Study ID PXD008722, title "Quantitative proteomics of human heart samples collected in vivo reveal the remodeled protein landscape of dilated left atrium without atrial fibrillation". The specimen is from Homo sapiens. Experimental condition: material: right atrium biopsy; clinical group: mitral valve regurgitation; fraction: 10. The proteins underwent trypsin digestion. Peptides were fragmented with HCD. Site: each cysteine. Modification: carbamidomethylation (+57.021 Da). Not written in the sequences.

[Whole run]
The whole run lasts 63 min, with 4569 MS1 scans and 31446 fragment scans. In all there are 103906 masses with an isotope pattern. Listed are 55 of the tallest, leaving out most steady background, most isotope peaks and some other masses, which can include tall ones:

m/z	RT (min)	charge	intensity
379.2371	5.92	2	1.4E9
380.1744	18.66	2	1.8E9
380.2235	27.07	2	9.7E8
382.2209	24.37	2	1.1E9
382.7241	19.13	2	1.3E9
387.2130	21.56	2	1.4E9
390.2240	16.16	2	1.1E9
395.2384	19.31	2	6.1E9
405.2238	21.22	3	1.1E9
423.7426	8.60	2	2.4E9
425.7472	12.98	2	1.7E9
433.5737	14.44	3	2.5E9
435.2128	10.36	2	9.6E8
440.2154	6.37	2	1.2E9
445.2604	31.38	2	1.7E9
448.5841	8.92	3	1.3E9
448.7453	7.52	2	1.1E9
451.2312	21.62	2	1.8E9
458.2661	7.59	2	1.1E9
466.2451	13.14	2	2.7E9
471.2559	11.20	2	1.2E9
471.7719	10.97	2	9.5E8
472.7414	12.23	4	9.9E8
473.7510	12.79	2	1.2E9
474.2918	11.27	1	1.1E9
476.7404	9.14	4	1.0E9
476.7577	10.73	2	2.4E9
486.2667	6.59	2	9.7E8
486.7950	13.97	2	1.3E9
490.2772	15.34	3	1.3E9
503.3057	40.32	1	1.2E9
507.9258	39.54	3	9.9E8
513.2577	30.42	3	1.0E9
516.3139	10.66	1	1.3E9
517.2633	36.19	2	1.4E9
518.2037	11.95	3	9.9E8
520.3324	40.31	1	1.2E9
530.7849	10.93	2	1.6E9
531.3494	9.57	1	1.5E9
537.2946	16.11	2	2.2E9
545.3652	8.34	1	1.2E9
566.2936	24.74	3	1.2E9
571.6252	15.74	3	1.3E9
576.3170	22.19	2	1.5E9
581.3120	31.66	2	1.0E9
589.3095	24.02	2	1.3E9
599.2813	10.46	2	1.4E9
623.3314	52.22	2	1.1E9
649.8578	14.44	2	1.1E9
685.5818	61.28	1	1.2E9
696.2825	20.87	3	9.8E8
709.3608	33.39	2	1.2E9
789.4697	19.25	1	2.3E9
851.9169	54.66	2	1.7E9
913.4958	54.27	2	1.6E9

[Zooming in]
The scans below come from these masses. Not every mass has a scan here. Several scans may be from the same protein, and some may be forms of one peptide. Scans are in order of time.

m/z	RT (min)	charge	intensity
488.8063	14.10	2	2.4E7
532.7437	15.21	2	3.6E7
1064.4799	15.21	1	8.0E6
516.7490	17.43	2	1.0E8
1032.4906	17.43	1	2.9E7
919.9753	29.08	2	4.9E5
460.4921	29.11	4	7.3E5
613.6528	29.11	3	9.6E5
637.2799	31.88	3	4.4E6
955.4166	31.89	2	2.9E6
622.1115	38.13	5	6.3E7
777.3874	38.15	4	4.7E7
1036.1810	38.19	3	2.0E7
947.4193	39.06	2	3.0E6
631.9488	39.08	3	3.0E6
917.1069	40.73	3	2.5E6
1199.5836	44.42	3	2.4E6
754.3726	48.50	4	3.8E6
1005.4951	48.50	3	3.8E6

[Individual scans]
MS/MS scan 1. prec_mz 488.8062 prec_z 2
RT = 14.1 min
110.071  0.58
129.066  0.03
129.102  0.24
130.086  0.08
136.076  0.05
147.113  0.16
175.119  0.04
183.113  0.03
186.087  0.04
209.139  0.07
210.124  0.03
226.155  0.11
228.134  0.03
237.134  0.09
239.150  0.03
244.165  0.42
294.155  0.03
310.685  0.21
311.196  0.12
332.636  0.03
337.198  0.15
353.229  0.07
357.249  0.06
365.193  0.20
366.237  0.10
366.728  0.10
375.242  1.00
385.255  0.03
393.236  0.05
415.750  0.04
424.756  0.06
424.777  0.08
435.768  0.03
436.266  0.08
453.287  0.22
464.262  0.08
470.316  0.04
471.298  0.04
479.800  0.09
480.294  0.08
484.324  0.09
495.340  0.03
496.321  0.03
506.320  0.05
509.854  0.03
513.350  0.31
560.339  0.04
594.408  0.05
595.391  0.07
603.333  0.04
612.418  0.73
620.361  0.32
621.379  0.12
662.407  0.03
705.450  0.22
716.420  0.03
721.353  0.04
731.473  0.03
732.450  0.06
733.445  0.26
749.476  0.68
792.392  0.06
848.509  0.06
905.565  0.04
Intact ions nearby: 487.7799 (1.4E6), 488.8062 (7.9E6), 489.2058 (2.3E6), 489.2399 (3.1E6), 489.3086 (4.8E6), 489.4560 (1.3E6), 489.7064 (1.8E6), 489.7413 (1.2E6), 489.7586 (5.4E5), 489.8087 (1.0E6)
Match: AGVHVRIPK 99%
What each peak is:
110.071  0.58 "immonium H"
129.066  0.03 "b(2)"
129.102  0.24 "y(1)-H2O"
130.086  0.08 "y(1)-NH3"
136.076  0.05 "n/a"
147.113  0.16 "y(1)"
175.119  0.04 "n/a"
183.113  0.03 "n/a"
186.087  0.04 "n/a"
209.139  0.07 "int. VH-CO"
210.124  0.03 "b(3)-H2O"
226.155  0.11 "y(2)-H2O"
228.134  0.03 "b(3)"
237.134  0.09 "int. VH"
239.150  0.03 "n/a"
244.165  0.42 "y(2)"
294.155  0.03 "int. GVH"
310.685  0.21 "b(6)^2"
311.196  0.12 "n/a"
332.636  0.03 "n/a"
337.198  0.15 "a(4)"
353.229  0.07 "n/a"
357.249  0.06 "y(3)"
365.193  0.20 "b(4)"
366.237  0.10 "n/a"
366.728  0.10 "y(6)-NH3^2"
375.242  1.00 "y(6)^2"
385.255  0.03 "n/a"
393.236  0.05 "int. HVR"
415.750  0.04 "b(8)^2"
424.756  0.06 "n/a"
424.777  0.08 "y(7)^2"
435.768  0.03 "n/a"
436.266  0.08 "a(5)"
453.287  0.22 "y(8)^2"
464.262  0.08 "b(5)"
470.316  0.04 "n/a"
471.298  0.04 "n/a"
479.800  0.09 "prec-H2O^2"
480.294  0.08 "prec-NH3^2"
484.324  0.09 "n/a"
495.340  0.03 "y(4)-H2O"
496.321  0.03 "y(4)-NH3"
506.320  0.05 "int. HVRI"
509.854  0.03 "n/a"
513.350  0.31 "y(4)"
560.339  0.04 "n/a"
594.408  0.05 "n/a"
595.391  0.07 "y(5)-NH3"
603.333  0.04 "b(6)-NH3"
612.418  0.73 "y(5)"
620.361  0.32 "b(6)"
621.379  0.12 "n/a"
662.407  0.03 "n/a"
705.450  0.22 "a(7)"
716.420  0.03 "b(7)-NH3"
721.353  0.04 "n/a"
731.473  0.03 "n/a"
732.450  0.06 "y(6)-NH3"
733.445  0.26 "b(7)"
749.476  0.68 "y(6)"
792.392  0.06 "n/a"
848.509  0.06 "n/a"
905.565  0.04 "y(8)"

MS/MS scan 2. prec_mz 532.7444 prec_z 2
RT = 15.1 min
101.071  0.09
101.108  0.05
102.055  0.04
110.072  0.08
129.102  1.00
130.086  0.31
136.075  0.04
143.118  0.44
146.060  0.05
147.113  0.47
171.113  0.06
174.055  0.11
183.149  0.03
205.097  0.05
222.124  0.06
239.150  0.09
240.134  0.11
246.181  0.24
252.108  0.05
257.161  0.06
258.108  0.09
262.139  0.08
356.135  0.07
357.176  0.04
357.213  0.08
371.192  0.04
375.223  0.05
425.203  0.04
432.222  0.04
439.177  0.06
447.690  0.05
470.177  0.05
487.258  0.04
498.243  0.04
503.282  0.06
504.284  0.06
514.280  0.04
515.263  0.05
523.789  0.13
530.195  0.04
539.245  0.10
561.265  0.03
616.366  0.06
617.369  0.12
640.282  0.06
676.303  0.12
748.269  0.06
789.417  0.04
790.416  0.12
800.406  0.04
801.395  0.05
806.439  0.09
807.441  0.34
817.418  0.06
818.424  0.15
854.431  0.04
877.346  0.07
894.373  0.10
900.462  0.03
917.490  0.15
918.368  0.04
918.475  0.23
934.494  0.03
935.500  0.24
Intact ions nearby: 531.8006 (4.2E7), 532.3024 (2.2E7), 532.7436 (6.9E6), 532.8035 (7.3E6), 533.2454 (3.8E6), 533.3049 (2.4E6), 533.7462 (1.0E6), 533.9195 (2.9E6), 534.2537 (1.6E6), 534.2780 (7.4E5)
Match: GIW(diox)HNYDK 90%
What each peak is:
101.071  0.09 "n/a"
101.108  0.05 "immonium K"
102.055  0.04 "n/a"
110.072  0.08 "immonium H"
129.102  1.00 "y(1)-H2O"
130.086  0.31 "y(1)-NH3"
136.075  0.04 "immonium Y"
143.118  0.44 "a(2)"
146.060  0.05 "n/a"
147.113  0.47 "y(1)"
171.113  0.06 "b(2)"
174.055  0.11 "n/a"
183.149  0.03 "n/a"
205.097  0.05 "n/a"
222.124  0.06 "n/a"
239.150  0.09 "n/a"
240.134  0.11 "n/a"
246.181  0.24 "n/a"
252.108  0.05 "n/a"
257.161  0.06 "n/a"
258.108  0.09 "n/a"
262.139  0.08 "y(2)"
356.135  0.07 "n/a"
357.176  0.04 "n/a"
357.213  0.08 "n/a"
371.192  0.04 "n/a"
375.223  0.05 "n/a"
425.203  0.04 "y(3)"
432.222  0.04 "n/a"
439.177  0.06 "y(6)-NH3^2"
447.690  0.05 "y(6)^2"
470.177  0.05 "int. W(diox)HN"
487.258  0.04 "n/a"
498.243  0.04 "n/a"
503.282  0.06 "n/a"
504.284  0.06 "n/a"
514.280  0.04 "n/a"
515.263  0.05 "n/a"
523.789  0.13 "n/a"
530.195  0.04 "int. HNYD"
539.245  0.10 "y(4)"
561.265  0.03 "n/a"
616.366  0.06 "n/a"
617.369  0.12 "n/a"
640.282  0.06 "b(5)"
676.303  0.12 "y(5)"
748.269  0.06 "n/a"
789.417  0.04 "n/a"
790.416  0.12 "n/a"
800.406  0.04 "n/a"
801.395  0.05 "n/a"
806.439  0.09 "n/a"
807.441  0.34 "n/a"
817.418  0.06 "n/a"
818.424  0.15 "n/a"
854.431  0.04 "n/a"
877.346  0.07 "y(6)-NH3"
894.373  0.10 "y(6)"
900.462  0.03 "n/a"
917.490  0.15 "n/a"
918.368  0.04 "b(7)"
918.475  0.23 "n/a"
934.494  0.03 "n/a"
935.500  0.24 "n/a"

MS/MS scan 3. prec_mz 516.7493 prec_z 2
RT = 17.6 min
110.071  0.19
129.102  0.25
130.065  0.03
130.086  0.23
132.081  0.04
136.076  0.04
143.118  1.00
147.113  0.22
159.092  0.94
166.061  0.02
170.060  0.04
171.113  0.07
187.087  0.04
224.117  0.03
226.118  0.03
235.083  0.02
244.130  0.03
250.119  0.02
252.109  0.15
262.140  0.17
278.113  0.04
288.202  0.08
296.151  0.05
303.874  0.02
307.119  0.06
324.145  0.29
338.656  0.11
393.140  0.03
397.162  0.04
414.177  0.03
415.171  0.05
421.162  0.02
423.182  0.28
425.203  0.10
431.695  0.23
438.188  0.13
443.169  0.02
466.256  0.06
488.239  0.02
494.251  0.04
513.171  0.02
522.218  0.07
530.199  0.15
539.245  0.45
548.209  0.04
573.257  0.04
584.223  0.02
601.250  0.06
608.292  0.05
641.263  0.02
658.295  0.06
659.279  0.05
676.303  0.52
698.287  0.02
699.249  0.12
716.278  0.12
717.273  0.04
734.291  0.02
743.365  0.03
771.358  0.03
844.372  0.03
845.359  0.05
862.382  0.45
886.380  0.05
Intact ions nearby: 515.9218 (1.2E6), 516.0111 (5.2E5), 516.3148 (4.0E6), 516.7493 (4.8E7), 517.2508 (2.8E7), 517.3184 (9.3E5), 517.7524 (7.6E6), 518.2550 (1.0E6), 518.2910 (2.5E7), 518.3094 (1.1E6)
Relative to scan 2, this peptide measures about 31.99 Da lighter. Recurring here: scan 2's b(2), y(1), y(2), y(3), y(4) and y(5). Moved by the same mass, divided by the ion's charge: scan 2's b(5) to 608.29, b(7) to 886.38, y(6) to 862.38, y(6)^2 to 431.70.
Match: GIWHNYDK 99%
What each peak is:
110.071  0.19 "immonium H"
129.102  0.25 "y(1)-H2O"
130.065  0.03 "n/a"
130.086  0.23 "y(1)-NH3"
132.081  0.04 "n/a"
136.076  0.04 "immonium Y"
143.118  1.00 "a(2)"
147.113  0.22 "y(1)"
159.092  0.94 "immonium W"
166.061  0.02 "n/a"
170.060  0.04 "n/a"
171.113  0.07 "b(2)"
187.087  0.04 "n/a"
224.117  0.03 "n/a"
226.118  0.03 "n/a"
235.083  0.02 "n/a"
244.130  0.03 "y(2)-H2O"
250.119  0.02 "int. NY-CO"
252.109  0.15 "int. HN"
262.140  0.17 "y(2)"
278.113  0.04 "int. NY"
288.202  0.08 "n/a"
296.151  0.05 "int. WH-CO"
303.874  0.02 "n/a"
307.119  0.06 "n/a"
324.145  0.29 "int. WH"
338.656  0.11 "y(5)^2"
393.140  0.03 "int. NYD"
397.162  0.04 "n/a"
414.177  0.03 "n/a"
415.171  0.05 "int. HNY"
421.162  0.02 "n/a"
423.182  0.28 "y(6)-NH3^2"
425.203  0.10 "y(3)"
431.695  0.23 "y(6)^2"
438.188  0.13 "int. WHN"
443.169  0.02 "n/a"
466.256  0.06 "a(4)"
488.239  0.02 "y(7)^2"
494.251  0.04 "b(4)"
513.171  0.02 "n/a"
522.218  0.07 "y(4)-NH3"
530.199  0.15 "int. HNYD"
539.245  0.45 "y(4)"
548.209  0.04 "n/a"
573.257  0.04 "n/a"
584.223  0.02 "n/a"
601.250  0.06 "int. WHNY"
608.292  0.05 "b(5)"
641.263  0.02 "n/a"
658.295  0.06 "y(5)-H2O"
659.279  0.05 "y(5)-NH3"
676.303  0.52 "y(5)"
698.287  0.02 "n/a"
699.249  0.12 "n/a"
716.278  0.12 "n/a"
717.273  0.04 "n/a"
734.291  0.02 "n/a"
743.365  0.03 "a(6)"
771.358  0.03 "b(6)"
844.372  0.03 "y(6)-H2O"
845.359  0.05 "y(6)-NH3"
862.382  0.45 "y(6)"
886.380  0.05 "b(7)"

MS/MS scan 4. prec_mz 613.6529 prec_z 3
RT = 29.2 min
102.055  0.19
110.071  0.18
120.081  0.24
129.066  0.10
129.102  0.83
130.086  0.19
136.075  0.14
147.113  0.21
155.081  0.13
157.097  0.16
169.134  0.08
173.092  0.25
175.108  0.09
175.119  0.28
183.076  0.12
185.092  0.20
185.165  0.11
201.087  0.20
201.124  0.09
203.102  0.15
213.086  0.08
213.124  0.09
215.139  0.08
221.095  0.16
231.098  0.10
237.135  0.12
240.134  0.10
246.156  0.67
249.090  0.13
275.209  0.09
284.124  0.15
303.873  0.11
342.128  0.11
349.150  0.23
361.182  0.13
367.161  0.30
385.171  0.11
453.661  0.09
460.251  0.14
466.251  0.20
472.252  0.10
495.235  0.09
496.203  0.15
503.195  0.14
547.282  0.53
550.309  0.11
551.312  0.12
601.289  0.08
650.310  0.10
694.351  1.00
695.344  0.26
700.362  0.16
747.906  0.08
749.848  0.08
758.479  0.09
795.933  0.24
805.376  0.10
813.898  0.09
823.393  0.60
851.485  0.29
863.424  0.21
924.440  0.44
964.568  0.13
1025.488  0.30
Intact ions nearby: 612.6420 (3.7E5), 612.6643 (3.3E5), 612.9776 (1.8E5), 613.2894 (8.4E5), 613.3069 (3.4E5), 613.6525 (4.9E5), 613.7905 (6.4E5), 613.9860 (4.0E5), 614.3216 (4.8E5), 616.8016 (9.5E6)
Match: M(ox)TPEDLTAIGVTKPGHR 90%
What each peak is:
102.055  0.19 "immonium E"
110.071  0.18 "immonium H"
120.081  0.24 "n/a"
129.066  0.10 "n/a"
129.102  0.83 "n/a"
130.086  0.19 "n/a"
136.075  0.14 "n/a"
147.113  0.21 "n/a"
155.081  0.13 "n/a"
157.097  0.16 "n/a"
169.134  0.08 "n/a"
173.092  0.25 "n/a"
175.108  0.09 "n/a"
175.119  0.28 "y(1)"
183.076  0.12 "n/a"
185.092  0.20 "b(2)-CH4SO"
185.165  0.11 "n/a"
201.087  0.20 "n/a"
201.124  0.09 "n/a"
203.102  0.15 "n/a"
213.086  0.08 "n/a"
213.124  0.09 "n/a"
215.139  0.08 "n/a"
221.095  0.16 "a(2)"
231.098  0.10 "n/a"
237.135  0.12 "n/a"
240.134  0.10 "n/a"
246.156  0.67 "n/a"
249.090  0.13 "b(2)"
275.209  0.09 "n/a"
284.124  0.15 "n/a"
303.873  0.11 "n/a"
342.128  0.11 "n/a"
349.150  0.23 "n/a"
361.182  0.13 "n/a"
367.161  0.30 "n/a"
385.171  0.11 "n/a"
453.661  0.09 "n/a"
460.251  0.14 "n/a"
466.251  0.20 "y(4)"
472.252  0.10 "n/a"
495.235  0.09 "n/a"
496.203  0.15 "n/a"
503.195  0.14 "n/a"
547.282  0.53 "n/a"
550.309  0.11 "n/a"
551.312  0.12 "n/a"
601.289  0.08 "n/a"
650.310  0.10 "n/a"
694.351  1.00 "n/a"
695.344  0.26 "n/a"
700.362  0.16 "n/a"
747.906  0.08 "n/a"
749.848  0.08 "n/a"
758.479  0.09 "n/a"
795.933  0.24 "y(15)^2"
805.376  0.10 "n/a"
813.898  0.09 "n/a"
823.393  0.60 "n/a"
851.485  0.29 "y(8)"
863.424  0.21 "n/a"
924.440  0.44 "n/a"
964.568  0.13 "y(9)"
1025.488  0.30 "n/a"

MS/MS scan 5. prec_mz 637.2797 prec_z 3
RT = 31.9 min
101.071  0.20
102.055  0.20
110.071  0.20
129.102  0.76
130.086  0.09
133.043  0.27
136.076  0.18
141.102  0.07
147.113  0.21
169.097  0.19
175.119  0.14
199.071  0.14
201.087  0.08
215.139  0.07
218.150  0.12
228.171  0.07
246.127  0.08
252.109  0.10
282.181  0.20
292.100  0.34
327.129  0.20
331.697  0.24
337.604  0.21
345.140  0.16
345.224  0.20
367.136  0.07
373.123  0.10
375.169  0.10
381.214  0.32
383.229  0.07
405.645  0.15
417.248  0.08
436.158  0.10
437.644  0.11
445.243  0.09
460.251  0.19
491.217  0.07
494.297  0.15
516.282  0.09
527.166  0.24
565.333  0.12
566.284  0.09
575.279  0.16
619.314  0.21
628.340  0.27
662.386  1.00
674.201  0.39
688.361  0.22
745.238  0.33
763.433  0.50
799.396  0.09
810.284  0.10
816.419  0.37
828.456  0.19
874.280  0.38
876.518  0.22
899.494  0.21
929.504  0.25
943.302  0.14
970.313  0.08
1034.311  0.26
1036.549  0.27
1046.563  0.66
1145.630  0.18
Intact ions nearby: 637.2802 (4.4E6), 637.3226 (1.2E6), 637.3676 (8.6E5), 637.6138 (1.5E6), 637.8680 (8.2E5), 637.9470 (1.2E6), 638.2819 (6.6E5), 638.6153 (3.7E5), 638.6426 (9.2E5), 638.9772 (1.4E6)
Match: HNN(deam)CM(ox)AECLTPAIYAK 90%; alternatively HN(deam)NCM(ox)AECLTPAIYAK 5%
Too few site-determining ions to place the modification firmly.
What each peak is for the leading candidate:
101.071  0.20 "n/a"
102.055  0.20 "immonium E"
110.071  0.20 "immonium H"
129.102  0.76 "y(1)-H2O"
130.086  0.09 "y(1)-NH3"
133.043  0.27 "immonium C(cam)"
136.076  0.18 "immonium Y"
141.102  0.07 "int. PA-CO"
147.113  0.21 "y(1)"
169.097  0.19 "int. PA"
175.119  0.14 "n/a"
199.071  0.14 "n/a"
201.087  0.08 "int. AE"
215.139  0.07 "int. LT"
218.150  0.12 "y(2)"
228.171  0.07 "n/a"
246.127  0.08 "n/a"
252.109  0.10 "b(2)"
282.181  0.20 "int. PAI"
292.100  0.34 "n/a"
327.129  0.20 "n/a"
331.697  0.24 "y(6)^2"
337.604  0.21 "b(5)^2"
345.140  0.16 "n/a"
345.224  0.20 "n/a"
367.136  0.07 "b(3)"
373.123  0.10 "b(6)^2"
375.169  0.10 "int. CLT"
381.214  0.32 "y(3)"
383.229  0.07 "int. LTPA"
405.645  0.15 "n/a"
417.248  0.08 "n/a"
436.158  0.10 "n/a"
437.644  0.11 "b(7)^2"
445.243  0.09 "int. PAIY"
460.251  0.19 "n/a"
491.217  0.07 "n/a"
494.297  0.15 "y(4)"
516.282  0.09 "int. PAIYA"
527.166  0.24 "b(4)"
565.333  0.12 "y(5)"
566.284  0.09 "n/a"
575.279  0.16 "n/a"
619.314  0.21 "n/a"
628.340  0.27 "n/a"
662.386  1.00 "y(6)"
674.201  0.39 "b(5)"
688.361  0.22 "n/a"
745.238  0.33 "b(6)"
763.433  0.50 "y(7)"
799.396  0.09 "n/a"
810.284  0.10 "b(7)-CH4SO"
816.419  0.37 "n/a"
828.456  0.19 "n/a"
874.280  0.38 "b(7)"
876.518  0.22 "y(8)"
899.494  0.21 "n/a"
929.504  0.25 "n/a"
943.302  0.14 "n/a"
970.313  0.08 "b(8)-CH4SO"
1034.311  0.26 "b(8)"
1036.549  0.27 "y(9)"
1046.563  0.66 "n/a"
1145.630  0.18 "n/a"

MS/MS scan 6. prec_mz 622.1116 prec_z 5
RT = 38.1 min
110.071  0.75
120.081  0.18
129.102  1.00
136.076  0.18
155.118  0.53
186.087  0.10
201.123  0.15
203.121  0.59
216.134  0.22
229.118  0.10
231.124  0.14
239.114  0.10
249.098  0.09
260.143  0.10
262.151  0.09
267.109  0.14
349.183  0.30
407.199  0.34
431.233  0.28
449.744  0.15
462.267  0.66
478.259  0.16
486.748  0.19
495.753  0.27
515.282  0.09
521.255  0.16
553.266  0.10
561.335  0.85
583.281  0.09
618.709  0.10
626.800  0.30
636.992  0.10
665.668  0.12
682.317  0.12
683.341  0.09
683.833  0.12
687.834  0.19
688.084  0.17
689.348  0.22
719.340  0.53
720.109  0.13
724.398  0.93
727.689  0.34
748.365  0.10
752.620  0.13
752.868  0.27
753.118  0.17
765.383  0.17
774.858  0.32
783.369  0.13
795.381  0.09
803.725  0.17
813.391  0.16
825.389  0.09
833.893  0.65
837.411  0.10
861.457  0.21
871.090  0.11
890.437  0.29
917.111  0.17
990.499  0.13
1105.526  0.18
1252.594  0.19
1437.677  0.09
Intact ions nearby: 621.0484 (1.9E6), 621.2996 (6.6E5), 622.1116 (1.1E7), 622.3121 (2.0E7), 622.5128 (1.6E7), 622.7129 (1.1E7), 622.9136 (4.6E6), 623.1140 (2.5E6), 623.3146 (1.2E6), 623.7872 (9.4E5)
Match: VMKHTTDLDASKITQGQFDEHYVLSSR 99%
What each peak is:
110.071  0.75 "immonium H"
120.081  0.18 "immonium F"
129.102  1.00 "n/a"
136.076  0.18 "immonium Y"
155.118  0.53 "n/a"
186.087  0.10 "int. QG"
201.123  0.15 "int. LS"
203.121  0.59 "a(2)"
216.134  0.22 "int. SK"
229.118  0.10 "int. DL"
231.124  0.14 "n/a"
239.114  0.10 "int. HT"
249.098  0.09 "int. EH-H2O"
260.143  0.10 "int. MK"
262.151  0.09 "y(2)"
267.109  0.14 "int. EH"
349.183  0.30 "y(3)"
407.199  0.34 "b(7)^2"
431.233  0.28 "y(7)^2"
449.744  0.15 "n/a"
462.267  0.66 "y(4)"
478.259  0.16 "b(4)-H2O"
486.748  0.19 "y(8)-H2O^2"
495.753  0.27 "y(8)^2"
515.282  0.09 "n/a"
521.255  0.16 "b(9)^2"
553.266  0.10 "y(9)^2"
561.335  0.85 "y(5)"
583.281  0.09 "n/a"
618.709  0.10 "prec-NH3^5"
626.800  0.30 "y(10)^2"
636.992  0.10 "n/a"
665.668  0.12 "y(17)^3"
682.317  0.12 "y(11)-NH3^2"
683.341  0.09 "n/a"
683.833  0.12 "n/a"
687.834  0.19 "n/a"
688.084  0.17 "n/a"
689.348  0.22 "y(18)^3"
719.340  0.53 "y(12)^2"
720.109  0.13 "n/a"
724.398  0.93 "y(6)"
727.689  0.34 "y(19)^3"
748.365  0.10 "n/a"
752.620  0.13 "n/a"
752.868  0.27 "n/a"
753.118  0.17 "n/a"
765.383  0.17 "y(20)^3"
774.858  0.32 "y(13)-NH3^2"
783.369  0.13 "y(13)^2"
795.381  0.09 "b(7)-H2O"
803.725  0.17 "y(21)^3"
813.391  0.16 "b(7)"
825.389  0.09 "n/a"
833.893  0.65 "y(14)^2"
837.411  0.10 "y(22)^3"
861.457  0.21 "y(7)"
871.090  0.11 "y(23)^3"
890.437  0.29 "y(15)^2"
917.111  0.17 "n/a"
990.499  0.13 "y(8)"
1105.526  0.18 "y(9)"
1252.594  0.19 "y(10)"
1437.677  0.09 "y(12)"

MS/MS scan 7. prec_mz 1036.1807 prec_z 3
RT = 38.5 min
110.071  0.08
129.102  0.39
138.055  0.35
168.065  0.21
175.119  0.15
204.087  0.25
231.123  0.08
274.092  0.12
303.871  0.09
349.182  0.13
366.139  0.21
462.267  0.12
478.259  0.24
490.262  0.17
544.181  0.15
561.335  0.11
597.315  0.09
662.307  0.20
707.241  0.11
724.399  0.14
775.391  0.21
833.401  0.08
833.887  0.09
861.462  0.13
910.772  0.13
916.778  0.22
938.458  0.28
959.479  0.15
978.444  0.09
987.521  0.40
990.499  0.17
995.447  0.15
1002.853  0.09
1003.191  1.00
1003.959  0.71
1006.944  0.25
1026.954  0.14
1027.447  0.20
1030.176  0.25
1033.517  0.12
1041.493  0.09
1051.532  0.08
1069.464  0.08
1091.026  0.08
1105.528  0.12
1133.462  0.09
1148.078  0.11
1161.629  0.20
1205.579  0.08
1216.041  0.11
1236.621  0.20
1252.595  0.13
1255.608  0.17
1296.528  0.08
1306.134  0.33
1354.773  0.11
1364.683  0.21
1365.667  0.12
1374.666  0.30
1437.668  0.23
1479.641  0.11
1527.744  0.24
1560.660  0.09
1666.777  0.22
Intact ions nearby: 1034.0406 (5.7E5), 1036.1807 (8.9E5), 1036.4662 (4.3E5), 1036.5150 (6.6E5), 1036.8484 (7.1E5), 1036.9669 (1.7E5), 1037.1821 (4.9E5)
The same neutral mass as scan 6, at another charge and at about the same time. The peaks in common include that scan's y(5), y(6), y(7), y(8), y(9), y(10), y(12) and y(14)^2.
Match: VMKHTTDLDASKITQGQFDEHYVLSSR 99%
What each peak is:
110.071  0.08 "immonium H"
129.102  0.39 "n/a"
138.055  0.35 "n/a"
168.065  0.21 "n/a"
175.119  0.15 "y(1)"
204.087  0.25 "n/a"
231.123  0.08 "n/a"
274.092  0.12 "n/a"
303.871  0.09 "n/a"
349.182  0.13 "y(3)"
366.139  0.21 "n/a"
462.267  0.12 "y(4)"
478.259  0.24 "b(4)-H2O"
490.262  0.17 "n/a"
544.181  0.15 "n/a"
561.335  0.11 "y(5)"
597.315  0.09 "b(5)"
662.307  0.20 "n/a"
707.241  0.11 "n/a"
724.399  0.14 "y(6)"
775.391  0.21 "n/a"
833.401  0.08 "n/a"
833.887  0.09 "y(14)^2"
861.462  0.13 "y(7)"
910.772  0.13 "n/a"
916.778  0.22 "y(24)^3"
938.458  0.28 "n/a"
959.479  0.15 "y(25)^3"
978.444  0.09 "n/a"
987.521  0.40 "n/a"
990.499  0.17 "y(8)"
995.447  0.15 "n/a"
1002.853  0.09 "n/a"
1003.191  1.00 "n/a"
1003.959  0.71 "n/a"
1006.944  0.25 "n/a"
1026.954  0.14 "n/a"
1027.447  0.20 "n/a"
1030.176  0.25 "prec-H2O^3"
1033.517  0.12 "y(18)^2"
1041.493  0.09 "b(9)"
1051.532  0.08 "n/a"
1069.464  0.08 "n/a"
1091.026  0.08 "y(19)^2"
1105.528  0.12 "y(9)"
1133.462  0.09 "n/a"
1148.078  0.11 "n/a"
1161.629  0.20 "n/a"
1205.579  0.08 "n/a"
1216.041  0.11 "n/a"
1236.621  0.20 "n/a"
1252.595  0.13 "y(10)"
1255.608  0.17 "y(22)^2"
1296.528  0.08 "n/a"
1306.134  0.33 "y(23)^2"
1354.773  0.11 "n/a"
1364.683  0.21 "n/a"
1365.667  0.12 "y(24)-H2O^2"
1374.666  0.30 "y(24)^2"
1437.668  0.23 "y(12)"
1479.641  0.11 "n/a"
1527.744  0.24 "n/a"
1560.660  0.09 "n/a"
1666.777  0.22 "y(14)"

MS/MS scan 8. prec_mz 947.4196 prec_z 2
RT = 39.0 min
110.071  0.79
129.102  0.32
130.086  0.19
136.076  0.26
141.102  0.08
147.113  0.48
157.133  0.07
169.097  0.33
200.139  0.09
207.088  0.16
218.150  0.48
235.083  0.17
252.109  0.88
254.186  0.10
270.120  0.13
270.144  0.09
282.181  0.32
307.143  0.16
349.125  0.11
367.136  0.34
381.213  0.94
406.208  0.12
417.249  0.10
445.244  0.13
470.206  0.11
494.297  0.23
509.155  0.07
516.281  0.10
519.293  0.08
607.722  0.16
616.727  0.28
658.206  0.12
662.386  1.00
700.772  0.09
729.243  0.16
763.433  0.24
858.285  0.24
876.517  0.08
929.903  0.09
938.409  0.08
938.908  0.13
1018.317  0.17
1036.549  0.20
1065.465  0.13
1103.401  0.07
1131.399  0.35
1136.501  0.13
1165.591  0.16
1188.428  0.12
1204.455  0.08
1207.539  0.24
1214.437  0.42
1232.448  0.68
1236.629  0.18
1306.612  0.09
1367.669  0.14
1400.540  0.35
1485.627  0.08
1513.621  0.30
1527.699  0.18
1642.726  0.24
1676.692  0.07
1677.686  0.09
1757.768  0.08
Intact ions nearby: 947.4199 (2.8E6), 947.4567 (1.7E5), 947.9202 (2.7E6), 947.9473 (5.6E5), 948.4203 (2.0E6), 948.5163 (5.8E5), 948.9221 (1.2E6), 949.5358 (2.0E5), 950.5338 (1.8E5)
Relative to scan 5, this peptide measures about 15.99 Da lighter. Recurring here: scan 5's y(1), y(2), y(3), y(4), y(6), y(7), y(8) and y(9). Moved by the same mass: that scan's b(5) to 658.21, b(6) to 729.24, b(7) to 858.29, b(8) to 1018.32.
Match: HNN(deam)CMAECLTPAIYAK 99%
What each peak is:
110.071  0.79 "immonium H"
129.102  0.32 "y(1)-H2O"
130.086  0.19 "y(1)-NH3"
136.076  0.26 "immonium Y"
141.102  0.08 "int. PA-CO"
147.113  0.48 "y(1)"
157.133  0.07 "n/a"
169.097  0.33 "int. PA"
200.139  0.09 "y(2)-H2O"
207.088  0.16 "n/a"
218.150  0.48 "y(2)"
235.083  0.17 "b(2)-NH3"
252.109  0.88 "b(2)"
254.186  0.10 "n/a"
270.120  0.13 "n/a"
270.144  0.09 "int. TPA"
282.181  0.32 "int. PAI"
307.143  0.16 "n/a"
349.125  0.11 "b(3)-H2O"
367.136  0.34 "b(3)"
381.213  0.94 "y(3)"
406.208  0.12 "n/a"
417.249  0.10 "n/a"
445.244  0.13 "int. PAIY"
470.206  0.11 "n/a"
494.297  0.23 "y(4)"
509.155  0.07 "b(4)-H2O"
516.281  0.10 "int. PAIYA"
519.293  0.08 "n/a"
607.722  0.16 "b(10)-H2O^2"
616.727  0.28 "b(10)^2"
658.206  0.12 "b(5)"
662.386  1.00 "y(6)"
700.772  0.09 "b(12)^2"
729.243  0.16 "b(6)"
763.433  0.24 "y(7)"
858.285  0.24 "b(7)"
876.517  0.08 "y(8)"
929.903  0.09 "n/a"
938.409  0.08 "prec-H2O^2"
938.908  0.13 "prec-NH3^2"
1018.317  0.17 "b(8)"
1036.549  0.20 "y(9)"
1065.465  0.13 "n/a"
1103.401  0.07 "a(9)"
1131.399  0.35 "b(9)"
1136.501  0.13 "n/a"
1165.591  0.16 "y(10)"
1188.428  0.12 "n/a"
1204.455  0.08 "a(10)"
1207.539  0.24 "n/a"
1214.437  0.42 "b(10)-H2O"
1232.448  0.68 "b(10)"
1236.629  0.18 "y(11)"
1306.612  0.09 "n/a"
1367.669  0.14 "y(12)"
1400.540  0.35 "b(12)"
1485.627  0.08 "a(13)"
1513.621  0.30 "b(13)"
1527.699  0.18 "y(13)"
1642.726  0.24 "y(14)"
1676.692  0.07 "b(14)"
1677.686  0.09 "b(14) 13C"
1757.768  0.08 "n/a"

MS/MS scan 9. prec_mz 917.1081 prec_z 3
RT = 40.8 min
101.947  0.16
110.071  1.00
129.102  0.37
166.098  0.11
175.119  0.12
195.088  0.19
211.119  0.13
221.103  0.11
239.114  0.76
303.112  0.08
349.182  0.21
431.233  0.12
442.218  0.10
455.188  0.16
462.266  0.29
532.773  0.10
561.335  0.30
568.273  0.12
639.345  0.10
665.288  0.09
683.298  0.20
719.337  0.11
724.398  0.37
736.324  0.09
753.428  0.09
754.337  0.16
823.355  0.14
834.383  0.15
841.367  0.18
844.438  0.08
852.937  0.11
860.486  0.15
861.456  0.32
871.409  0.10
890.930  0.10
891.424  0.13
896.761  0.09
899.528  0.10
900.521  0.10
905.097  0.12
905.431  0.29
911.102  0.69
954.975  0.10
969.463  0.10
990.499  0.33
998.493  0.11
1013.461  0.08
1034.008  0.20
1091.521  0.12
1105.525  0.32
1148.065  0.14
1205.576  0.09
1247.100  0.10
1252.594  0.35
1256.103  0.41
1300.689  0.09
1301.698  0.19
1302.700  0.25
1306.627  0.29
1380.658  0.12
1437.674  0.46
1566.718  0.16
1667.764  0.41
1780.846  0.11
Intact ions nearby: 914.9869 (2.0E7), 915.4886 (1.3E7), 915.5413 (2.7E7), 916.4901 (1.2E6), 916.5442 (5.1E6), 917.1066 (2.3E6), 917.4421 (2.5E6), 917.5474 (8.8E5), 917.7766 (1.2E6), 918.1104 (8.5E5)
Compared with scan 7, the neutral mass is about 357.22 Da lighter. Recurring here: scan 7's y(4), y(5), y(6), y(7), y(8), y(9), y(10) and y(12).
Match: HTTDLDASKITQ(deam)GQFDEHYVLSSR 99%
What each peak is:
101.947  0.16 "n/a"
110.071  1.00 "immonium H"
129.102  0.37 "n/a"
166.098  0.11 "n/a"
175.119  0.12 "y(1)"
195.088  0.19 "n/a"
211.119  0.13 "a(2)"
221.103  0.11 "b(2)-H2O"
239.114  0.76 "b(2)"
303.112  0.08 "n/a"
349.182  0.21 "y(3)"
431.233  0.12 "y(7)^2"
442.218  0.10 "n/a"
455.188  0.16 "b(4)"
462.266  0.29 "y(4)"
532.773  0.10 "b(10)-H2O^2"
561.335  0.30 "y(5)"
568.273  0.12 "b(5)"
639.345  0.10 "n/a"
665.288  0.09 "b(6)-H2O"
683.298  0.20 "b(6)"
719.337  0.11 "y(12)^2"
724.398  0.37 "y(6)"
736.324  0.09 "b(7)-H2O"
753.428  0.09 "n/a"
754.337  0.16 "b(7)"
823.355  0.14 "b(8)-H2O"
834.383  0.15 "y(14)^2"
841.367  0.18 "b(8)"
844.438  0.08 "y(7)-NH3"
852.937  0.11 "n/a"
860.486  0.15 "n/a"
861.456  0.32 "y(7)"
871.409  0.10 "b(16)-H2O^2"
890.930  0.10 "y(15)^2"
891.424  0.13 "y(15)^2 13C"
896.761  0.09 "n/a"
899.528  0.10 "n/a"
900.521  0.10 "n/a"
905.097  0.12 "n/a"
905.431  0.29 "n/a"
911.102  0.69 "prec-H2O^3"
954.975  0.10 "y(16)^2"
969.463  0.10 "b(9)"
990.499  0.33 "y(8)"
998.493  0.11 "y(17)^2"
1013.461  0.08 "b(18)^2"
1034.008  0.20 "y(18)^2"
1091.521  0.12 "y(19)^2"
1105.525  0.32 "y(9)"
1148.065  0.14 "y(20)^2"
1205.576  0.09 "y(21)^2"
1247.100  0.10 "y(22)-H2O^2"
1252.594  0.35 "y(10)"
1256.103  0.41 "y(22)^2"
1300.689  0.09 "n/a"
1301.698  0.19 "n/a"
1302.700  0.25 "n/a"
1306.627  0.29 "y(23)^2"
1380.658  0.12 "y(11)"
1437.674  0.46 "y(12)"
1566.718  0.16 "y(13)"
1667.764  0.41 "y(14)"
1780.846  0.11 "y(15)"

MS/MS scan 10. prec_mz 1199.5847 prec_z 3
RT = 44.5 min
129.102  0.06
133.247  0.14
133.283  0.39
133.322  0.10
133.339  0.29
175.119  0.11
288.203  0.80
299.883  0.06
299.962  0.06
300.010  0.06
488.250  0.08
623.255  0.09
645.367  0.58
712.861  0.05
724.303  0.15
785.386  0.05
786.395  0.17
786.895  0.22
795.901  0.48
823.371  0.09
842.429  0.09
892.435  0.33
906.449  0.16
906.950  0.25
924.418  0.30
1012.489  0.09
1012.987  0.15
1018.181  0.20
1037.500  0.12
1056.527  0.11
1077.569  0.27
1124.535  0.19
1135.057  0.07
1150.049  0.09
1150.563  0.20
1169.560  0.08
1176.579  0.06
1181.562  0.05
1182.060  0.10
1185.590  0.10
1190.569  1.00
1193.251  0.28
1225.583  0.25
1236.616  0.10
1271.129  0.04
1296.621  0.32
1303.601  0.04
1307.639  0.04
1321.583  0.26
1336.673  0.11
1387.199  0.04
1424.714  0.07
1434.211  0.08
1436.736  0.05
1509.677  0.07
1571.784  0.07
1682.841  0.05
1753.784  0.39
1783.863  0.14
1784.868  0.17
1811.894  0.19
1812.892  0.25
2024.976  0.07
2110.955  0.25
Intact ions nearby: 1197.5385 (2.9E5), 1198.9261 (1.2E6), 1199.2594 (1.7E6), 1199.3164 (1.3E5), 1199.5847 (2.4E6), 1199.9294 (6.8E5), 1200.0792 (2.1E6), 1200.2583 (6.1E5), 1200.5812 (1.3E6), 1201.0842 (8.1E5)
Match: IAEDDGKPRPAFSN(deam)ALEPDFKATSITVTGSGSCR selected as M+1 90%
What each peak is:
129.102  0.06 "n/a"
133.247  0.14 "n/a"
133.283  0.39 "n/a"
133.322  0.10 "n/a"
133.339  0.29 "n/a"
175.119  0.11 "y(1)"
288.203  0.80 "n/a"
299.883  0.06 "n/a"
299.962  0.06 "n/a"
300.010  0.06 "n/a"
488.250  0.08 "int. PDFK"
623.255  0.09 "y(6)"
645.367  0.58 "n/a"
712.861  0.05 "y(14)^2"
724.303  0.15 "y(7)"
785.386  0.05 "n/a"
786.395  0.17 "y(15)^2"
786.895  0.22 "y(15)^2 13C"
795.901  0.48 "n/a"
823.371  0.09 "y(8)"
842.429  0.09 "b(16)^2"
892.435  0.33 "y(17)^2"
906.449  0.16 "n/a"
906.950  0.25 "b(17)^2"
924.418  0.30 "y(9)"
1012.489  0.09 "n/a"
1012.987  0.15 "b(19)^2"
1018.181  0.20 "n/a"
1037.500  0.12 "y(10)"
1056.527  0.11 "n/a"
1077.569  0.27 "n/a"
1124.535  0.19 "y(11)"
1135.057  0.07 "n/a"
1150.049  0.09 "y(22)^2"
1150.563  0.20 "n/a"
1169.560  0.08 "n/a"
1176.579  0.06 "n/a"
1181.562  0.05 "n/a"
1182.060  0.10 "n/a"
1185.590  0.10 "n/a"
1190.569  1.00 "n/a"
1193.251  0.28 "prec-H2O^3"
1225.583  0.25 "y(12)"
1236.616  0.10 "b(23)^2"
1271.129  0.04 "b(24)-H2O^2"
1296.621  0.32 "y(13)"
1303.601  0.04 "n/a"
1307.639  0.04 "y(25)^2"
1321.583  0.26 "n/a"
1336.673  0.11 "b(25)^2"
1387.199  0.04 "b(26)^2"
1424.714  0.07 "y(14)"
1434.211  0.08 "y(27)^2"
1436.736  0.05 "b(27)^2"
1509.677  0.07 "n/a"
1571.784  0.07 "y(15)"
1682.841  0.05 "n/a"
1753.784  0.39 "n/a"
1783.863  0.14 "y(17)"
1784.868  0.17 "y(17) 13C"
1811.894  0.19 "n/a"
1812.892  0.25 "b(17)"
2024.976  0.07 "b(19)"
2110.955  0.25 "n/a"

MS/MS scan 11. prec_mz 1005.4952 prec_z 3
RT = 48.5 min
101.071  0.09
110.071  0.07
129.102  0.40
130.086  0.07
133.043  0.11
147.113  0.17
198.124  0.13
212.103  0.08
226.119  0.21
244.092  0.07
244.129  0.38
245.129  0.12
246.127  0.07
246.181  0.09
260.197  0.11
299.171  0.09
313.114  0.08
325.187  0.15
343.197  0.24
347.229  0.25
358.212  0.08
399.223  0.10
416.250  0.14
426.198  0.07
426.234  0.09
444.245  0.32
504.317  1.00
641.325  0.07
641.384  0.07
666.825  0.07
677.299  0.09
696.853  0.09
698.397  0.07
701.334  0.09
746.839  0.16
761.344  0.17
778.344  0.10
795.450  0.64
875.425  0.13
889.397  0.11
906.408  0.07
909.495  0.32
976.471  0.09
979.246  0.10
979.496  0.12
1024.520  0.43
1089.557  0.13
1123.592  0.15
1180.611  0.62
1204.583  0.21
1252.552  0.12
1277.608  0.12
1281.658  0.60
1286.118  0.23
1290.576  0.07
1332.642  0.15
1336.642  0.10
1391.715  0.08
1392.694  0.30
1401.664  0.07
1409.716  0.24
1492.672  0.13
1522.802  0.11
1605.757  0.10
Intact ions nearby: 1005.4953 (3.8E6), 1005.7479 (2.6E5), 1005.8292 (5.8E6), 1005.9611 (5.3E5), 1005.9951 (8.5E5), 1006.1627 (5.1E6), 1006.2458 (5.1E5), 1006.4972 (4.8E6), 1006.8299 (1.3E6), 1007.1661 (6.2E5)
Match: N(deam)KVTPNGYTLDQCIQTGVDNPGHPFIK 99%
What each peak is:
101.071  0.09 "immonium Q"
110.071  0.07 "immonium H"
129.102  0.40 "y(1)-H2O"
130.086  0.07 "y(1)-NH3"
133.043  0.11 "immonium C(cam)"
147.113  0.17 "y(1)"
198.124  0.13 "n/a"
212.103  0.08 "int. PN"
226.119  0.21 "b(2)-H2O"
244.092  0.07 "int. DQ"
244.129  0.38 "b(2)"
245.129  0.12 "int. PF"
246.127  0.07 "n/a"
246.181  0.09 "n/a"
260.197  0.11 "y(2)"
299.171  0.09 "n/a"
313.114  0.08 "n/a"
325.187  0.15 "b(3)-H2O"
343.197  0.24 "b(3)"
347.229  0.25 "n/a"
358.212  0.08 "int. PFI"
399.223  0.10 "n/a"
416.250  0.14 "a(4)"
426.198  0.07 "int. VDNP"
426.234  0.09 "b(4)-H2O"
444.245  0.32 "b(4)"
504.317  1.00 "y(4)"
641.325  0.07 "n/a"
641.384  0.07 "n/a"
666.825  0.07 "b(12)^2"
677.299  0.09 "n/a"
696.853  0.09 "y(13)-NH3^2"
698.397  0.07 "y(6)"
701.334  0.09 "n/a"
746.839  0.16 "b(13)^2"
761.344  0.17 "n/a"
778.344  0.10 "n/a"
795.450  0.64 "y(7)"
875.425  0.13 "b(8)"
889.397  0.11 "n/a"
906.408  0.07 "n/a"
909.495  0.32 "y(8)"
976.471  0.09 "b(9)"
979.246  0.10 "n/a"
979.496  0.12 "n/a"
1024.520  0.43 "y(9)"
1089.557  0.13 "b(10)"
1123.592  0.15 "y(10)"
1180.611  0.62 "y(11)"
1204.583  0.21 "b(11)"
1252.552  0.12 "n/a"
1277.608  0.12 "y(23)-NH3^2"
1281.658  0.60 "y(12)"
1286.118  0.23 "y(23)^2"
1290.576  0.07 "n/a"
1332.642  0.15 "b(12)"
1336.642  0.10 "y(24)^2"
1391.715  0.08 "y(13)-H2O"
1392.694  0.30 "y(13)-NH3"
1401.664  0.07 "n/a"
1409.716  0.24 "y(13)"
1492.672  0.13 "b(13)"
1522.802  0.11 "y(14)"
1605.757  0.10 "b(14)"

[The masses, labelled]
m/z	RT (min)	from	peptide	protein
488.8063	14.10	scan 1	AGVHVRIPK	CKMT2
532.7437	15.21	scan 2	GIW(diox)HNYDK	CKMT2
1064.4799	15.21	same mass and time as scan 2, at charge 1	GIW(diox)HNYDK	CKMT2
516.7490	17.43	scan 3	GIWHNYDK	CKMT2
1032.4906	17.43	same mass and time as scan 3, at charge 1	GIWHNYDK	CKMT2
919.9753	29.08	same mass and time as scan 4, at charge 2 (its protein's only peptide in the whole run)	M(ox)TPEDLTAIGVTKPGHR	CASKIN1 (or a close relative) (rests on one peptide)
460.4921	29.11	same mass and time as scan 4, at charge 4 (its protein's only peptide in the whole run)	M(ox)TPEDLTAIGVTKPGHR	CASKIN1 (or a close relative) (rests on one peptide)
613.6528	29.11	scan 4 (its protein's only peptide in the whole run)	M(ox)TPEDLTAIGVTKPGHR	CASKIN1 (or a close relative) (rests on one peptide)
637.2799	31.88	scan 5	HNN(deam)CM(ox)AECLTPAIYAK (site uncertain)	CKMT2
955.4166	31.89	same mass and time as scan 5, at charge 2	HNN(deam)CM(ox)AECLTPAIYAK (site uncertain)	CKMT2
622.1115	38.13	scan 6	VMKHTTDLDASKITQGQFDEHYVLSSR	CKMT2
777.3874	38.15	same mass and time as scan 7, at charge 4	VMKHTTDLDASKITQGQFDEHYVLSSR	CKMT2
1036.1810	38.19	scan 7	VMKHTTDLDASKITQGQFDEHYVLSSR	CKMT2
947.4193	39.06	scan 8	HNN(deam)CMAECLTPAIYAK	CKMT2
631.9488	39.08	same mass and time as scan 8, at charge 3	HNN(deam)CMAECLTPAIYAK	CKMT2
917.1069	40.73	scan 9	HTTDLDASKITQ(deam)GQFDEHYVLSSR	CKMT2
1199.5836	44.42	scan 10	IAEDDGKPRPAFSN(deam)ALEPDFKATSITVTGSGSCR selected as M+1	DAG1
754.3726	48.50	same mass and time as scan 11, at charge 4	N(deam)KVTPNGYTLDQCIQTGVDNPGHPFIK	CKMT2
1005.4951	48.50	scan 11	N(deam)KVTPNGYTLDQCIQTGVDNPGHPFIK	CKMT2

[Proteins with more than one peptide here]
- Scans 1, 2, 3, 5, 6, 7, 8, 9 and 11: 6 peptides of Creatine kinase S-type, mitochondrial (CKMT2, P17540). These scans cover residues 60-75, 78-104, 138-164, 250-257 and 327-335 of its 419 residues.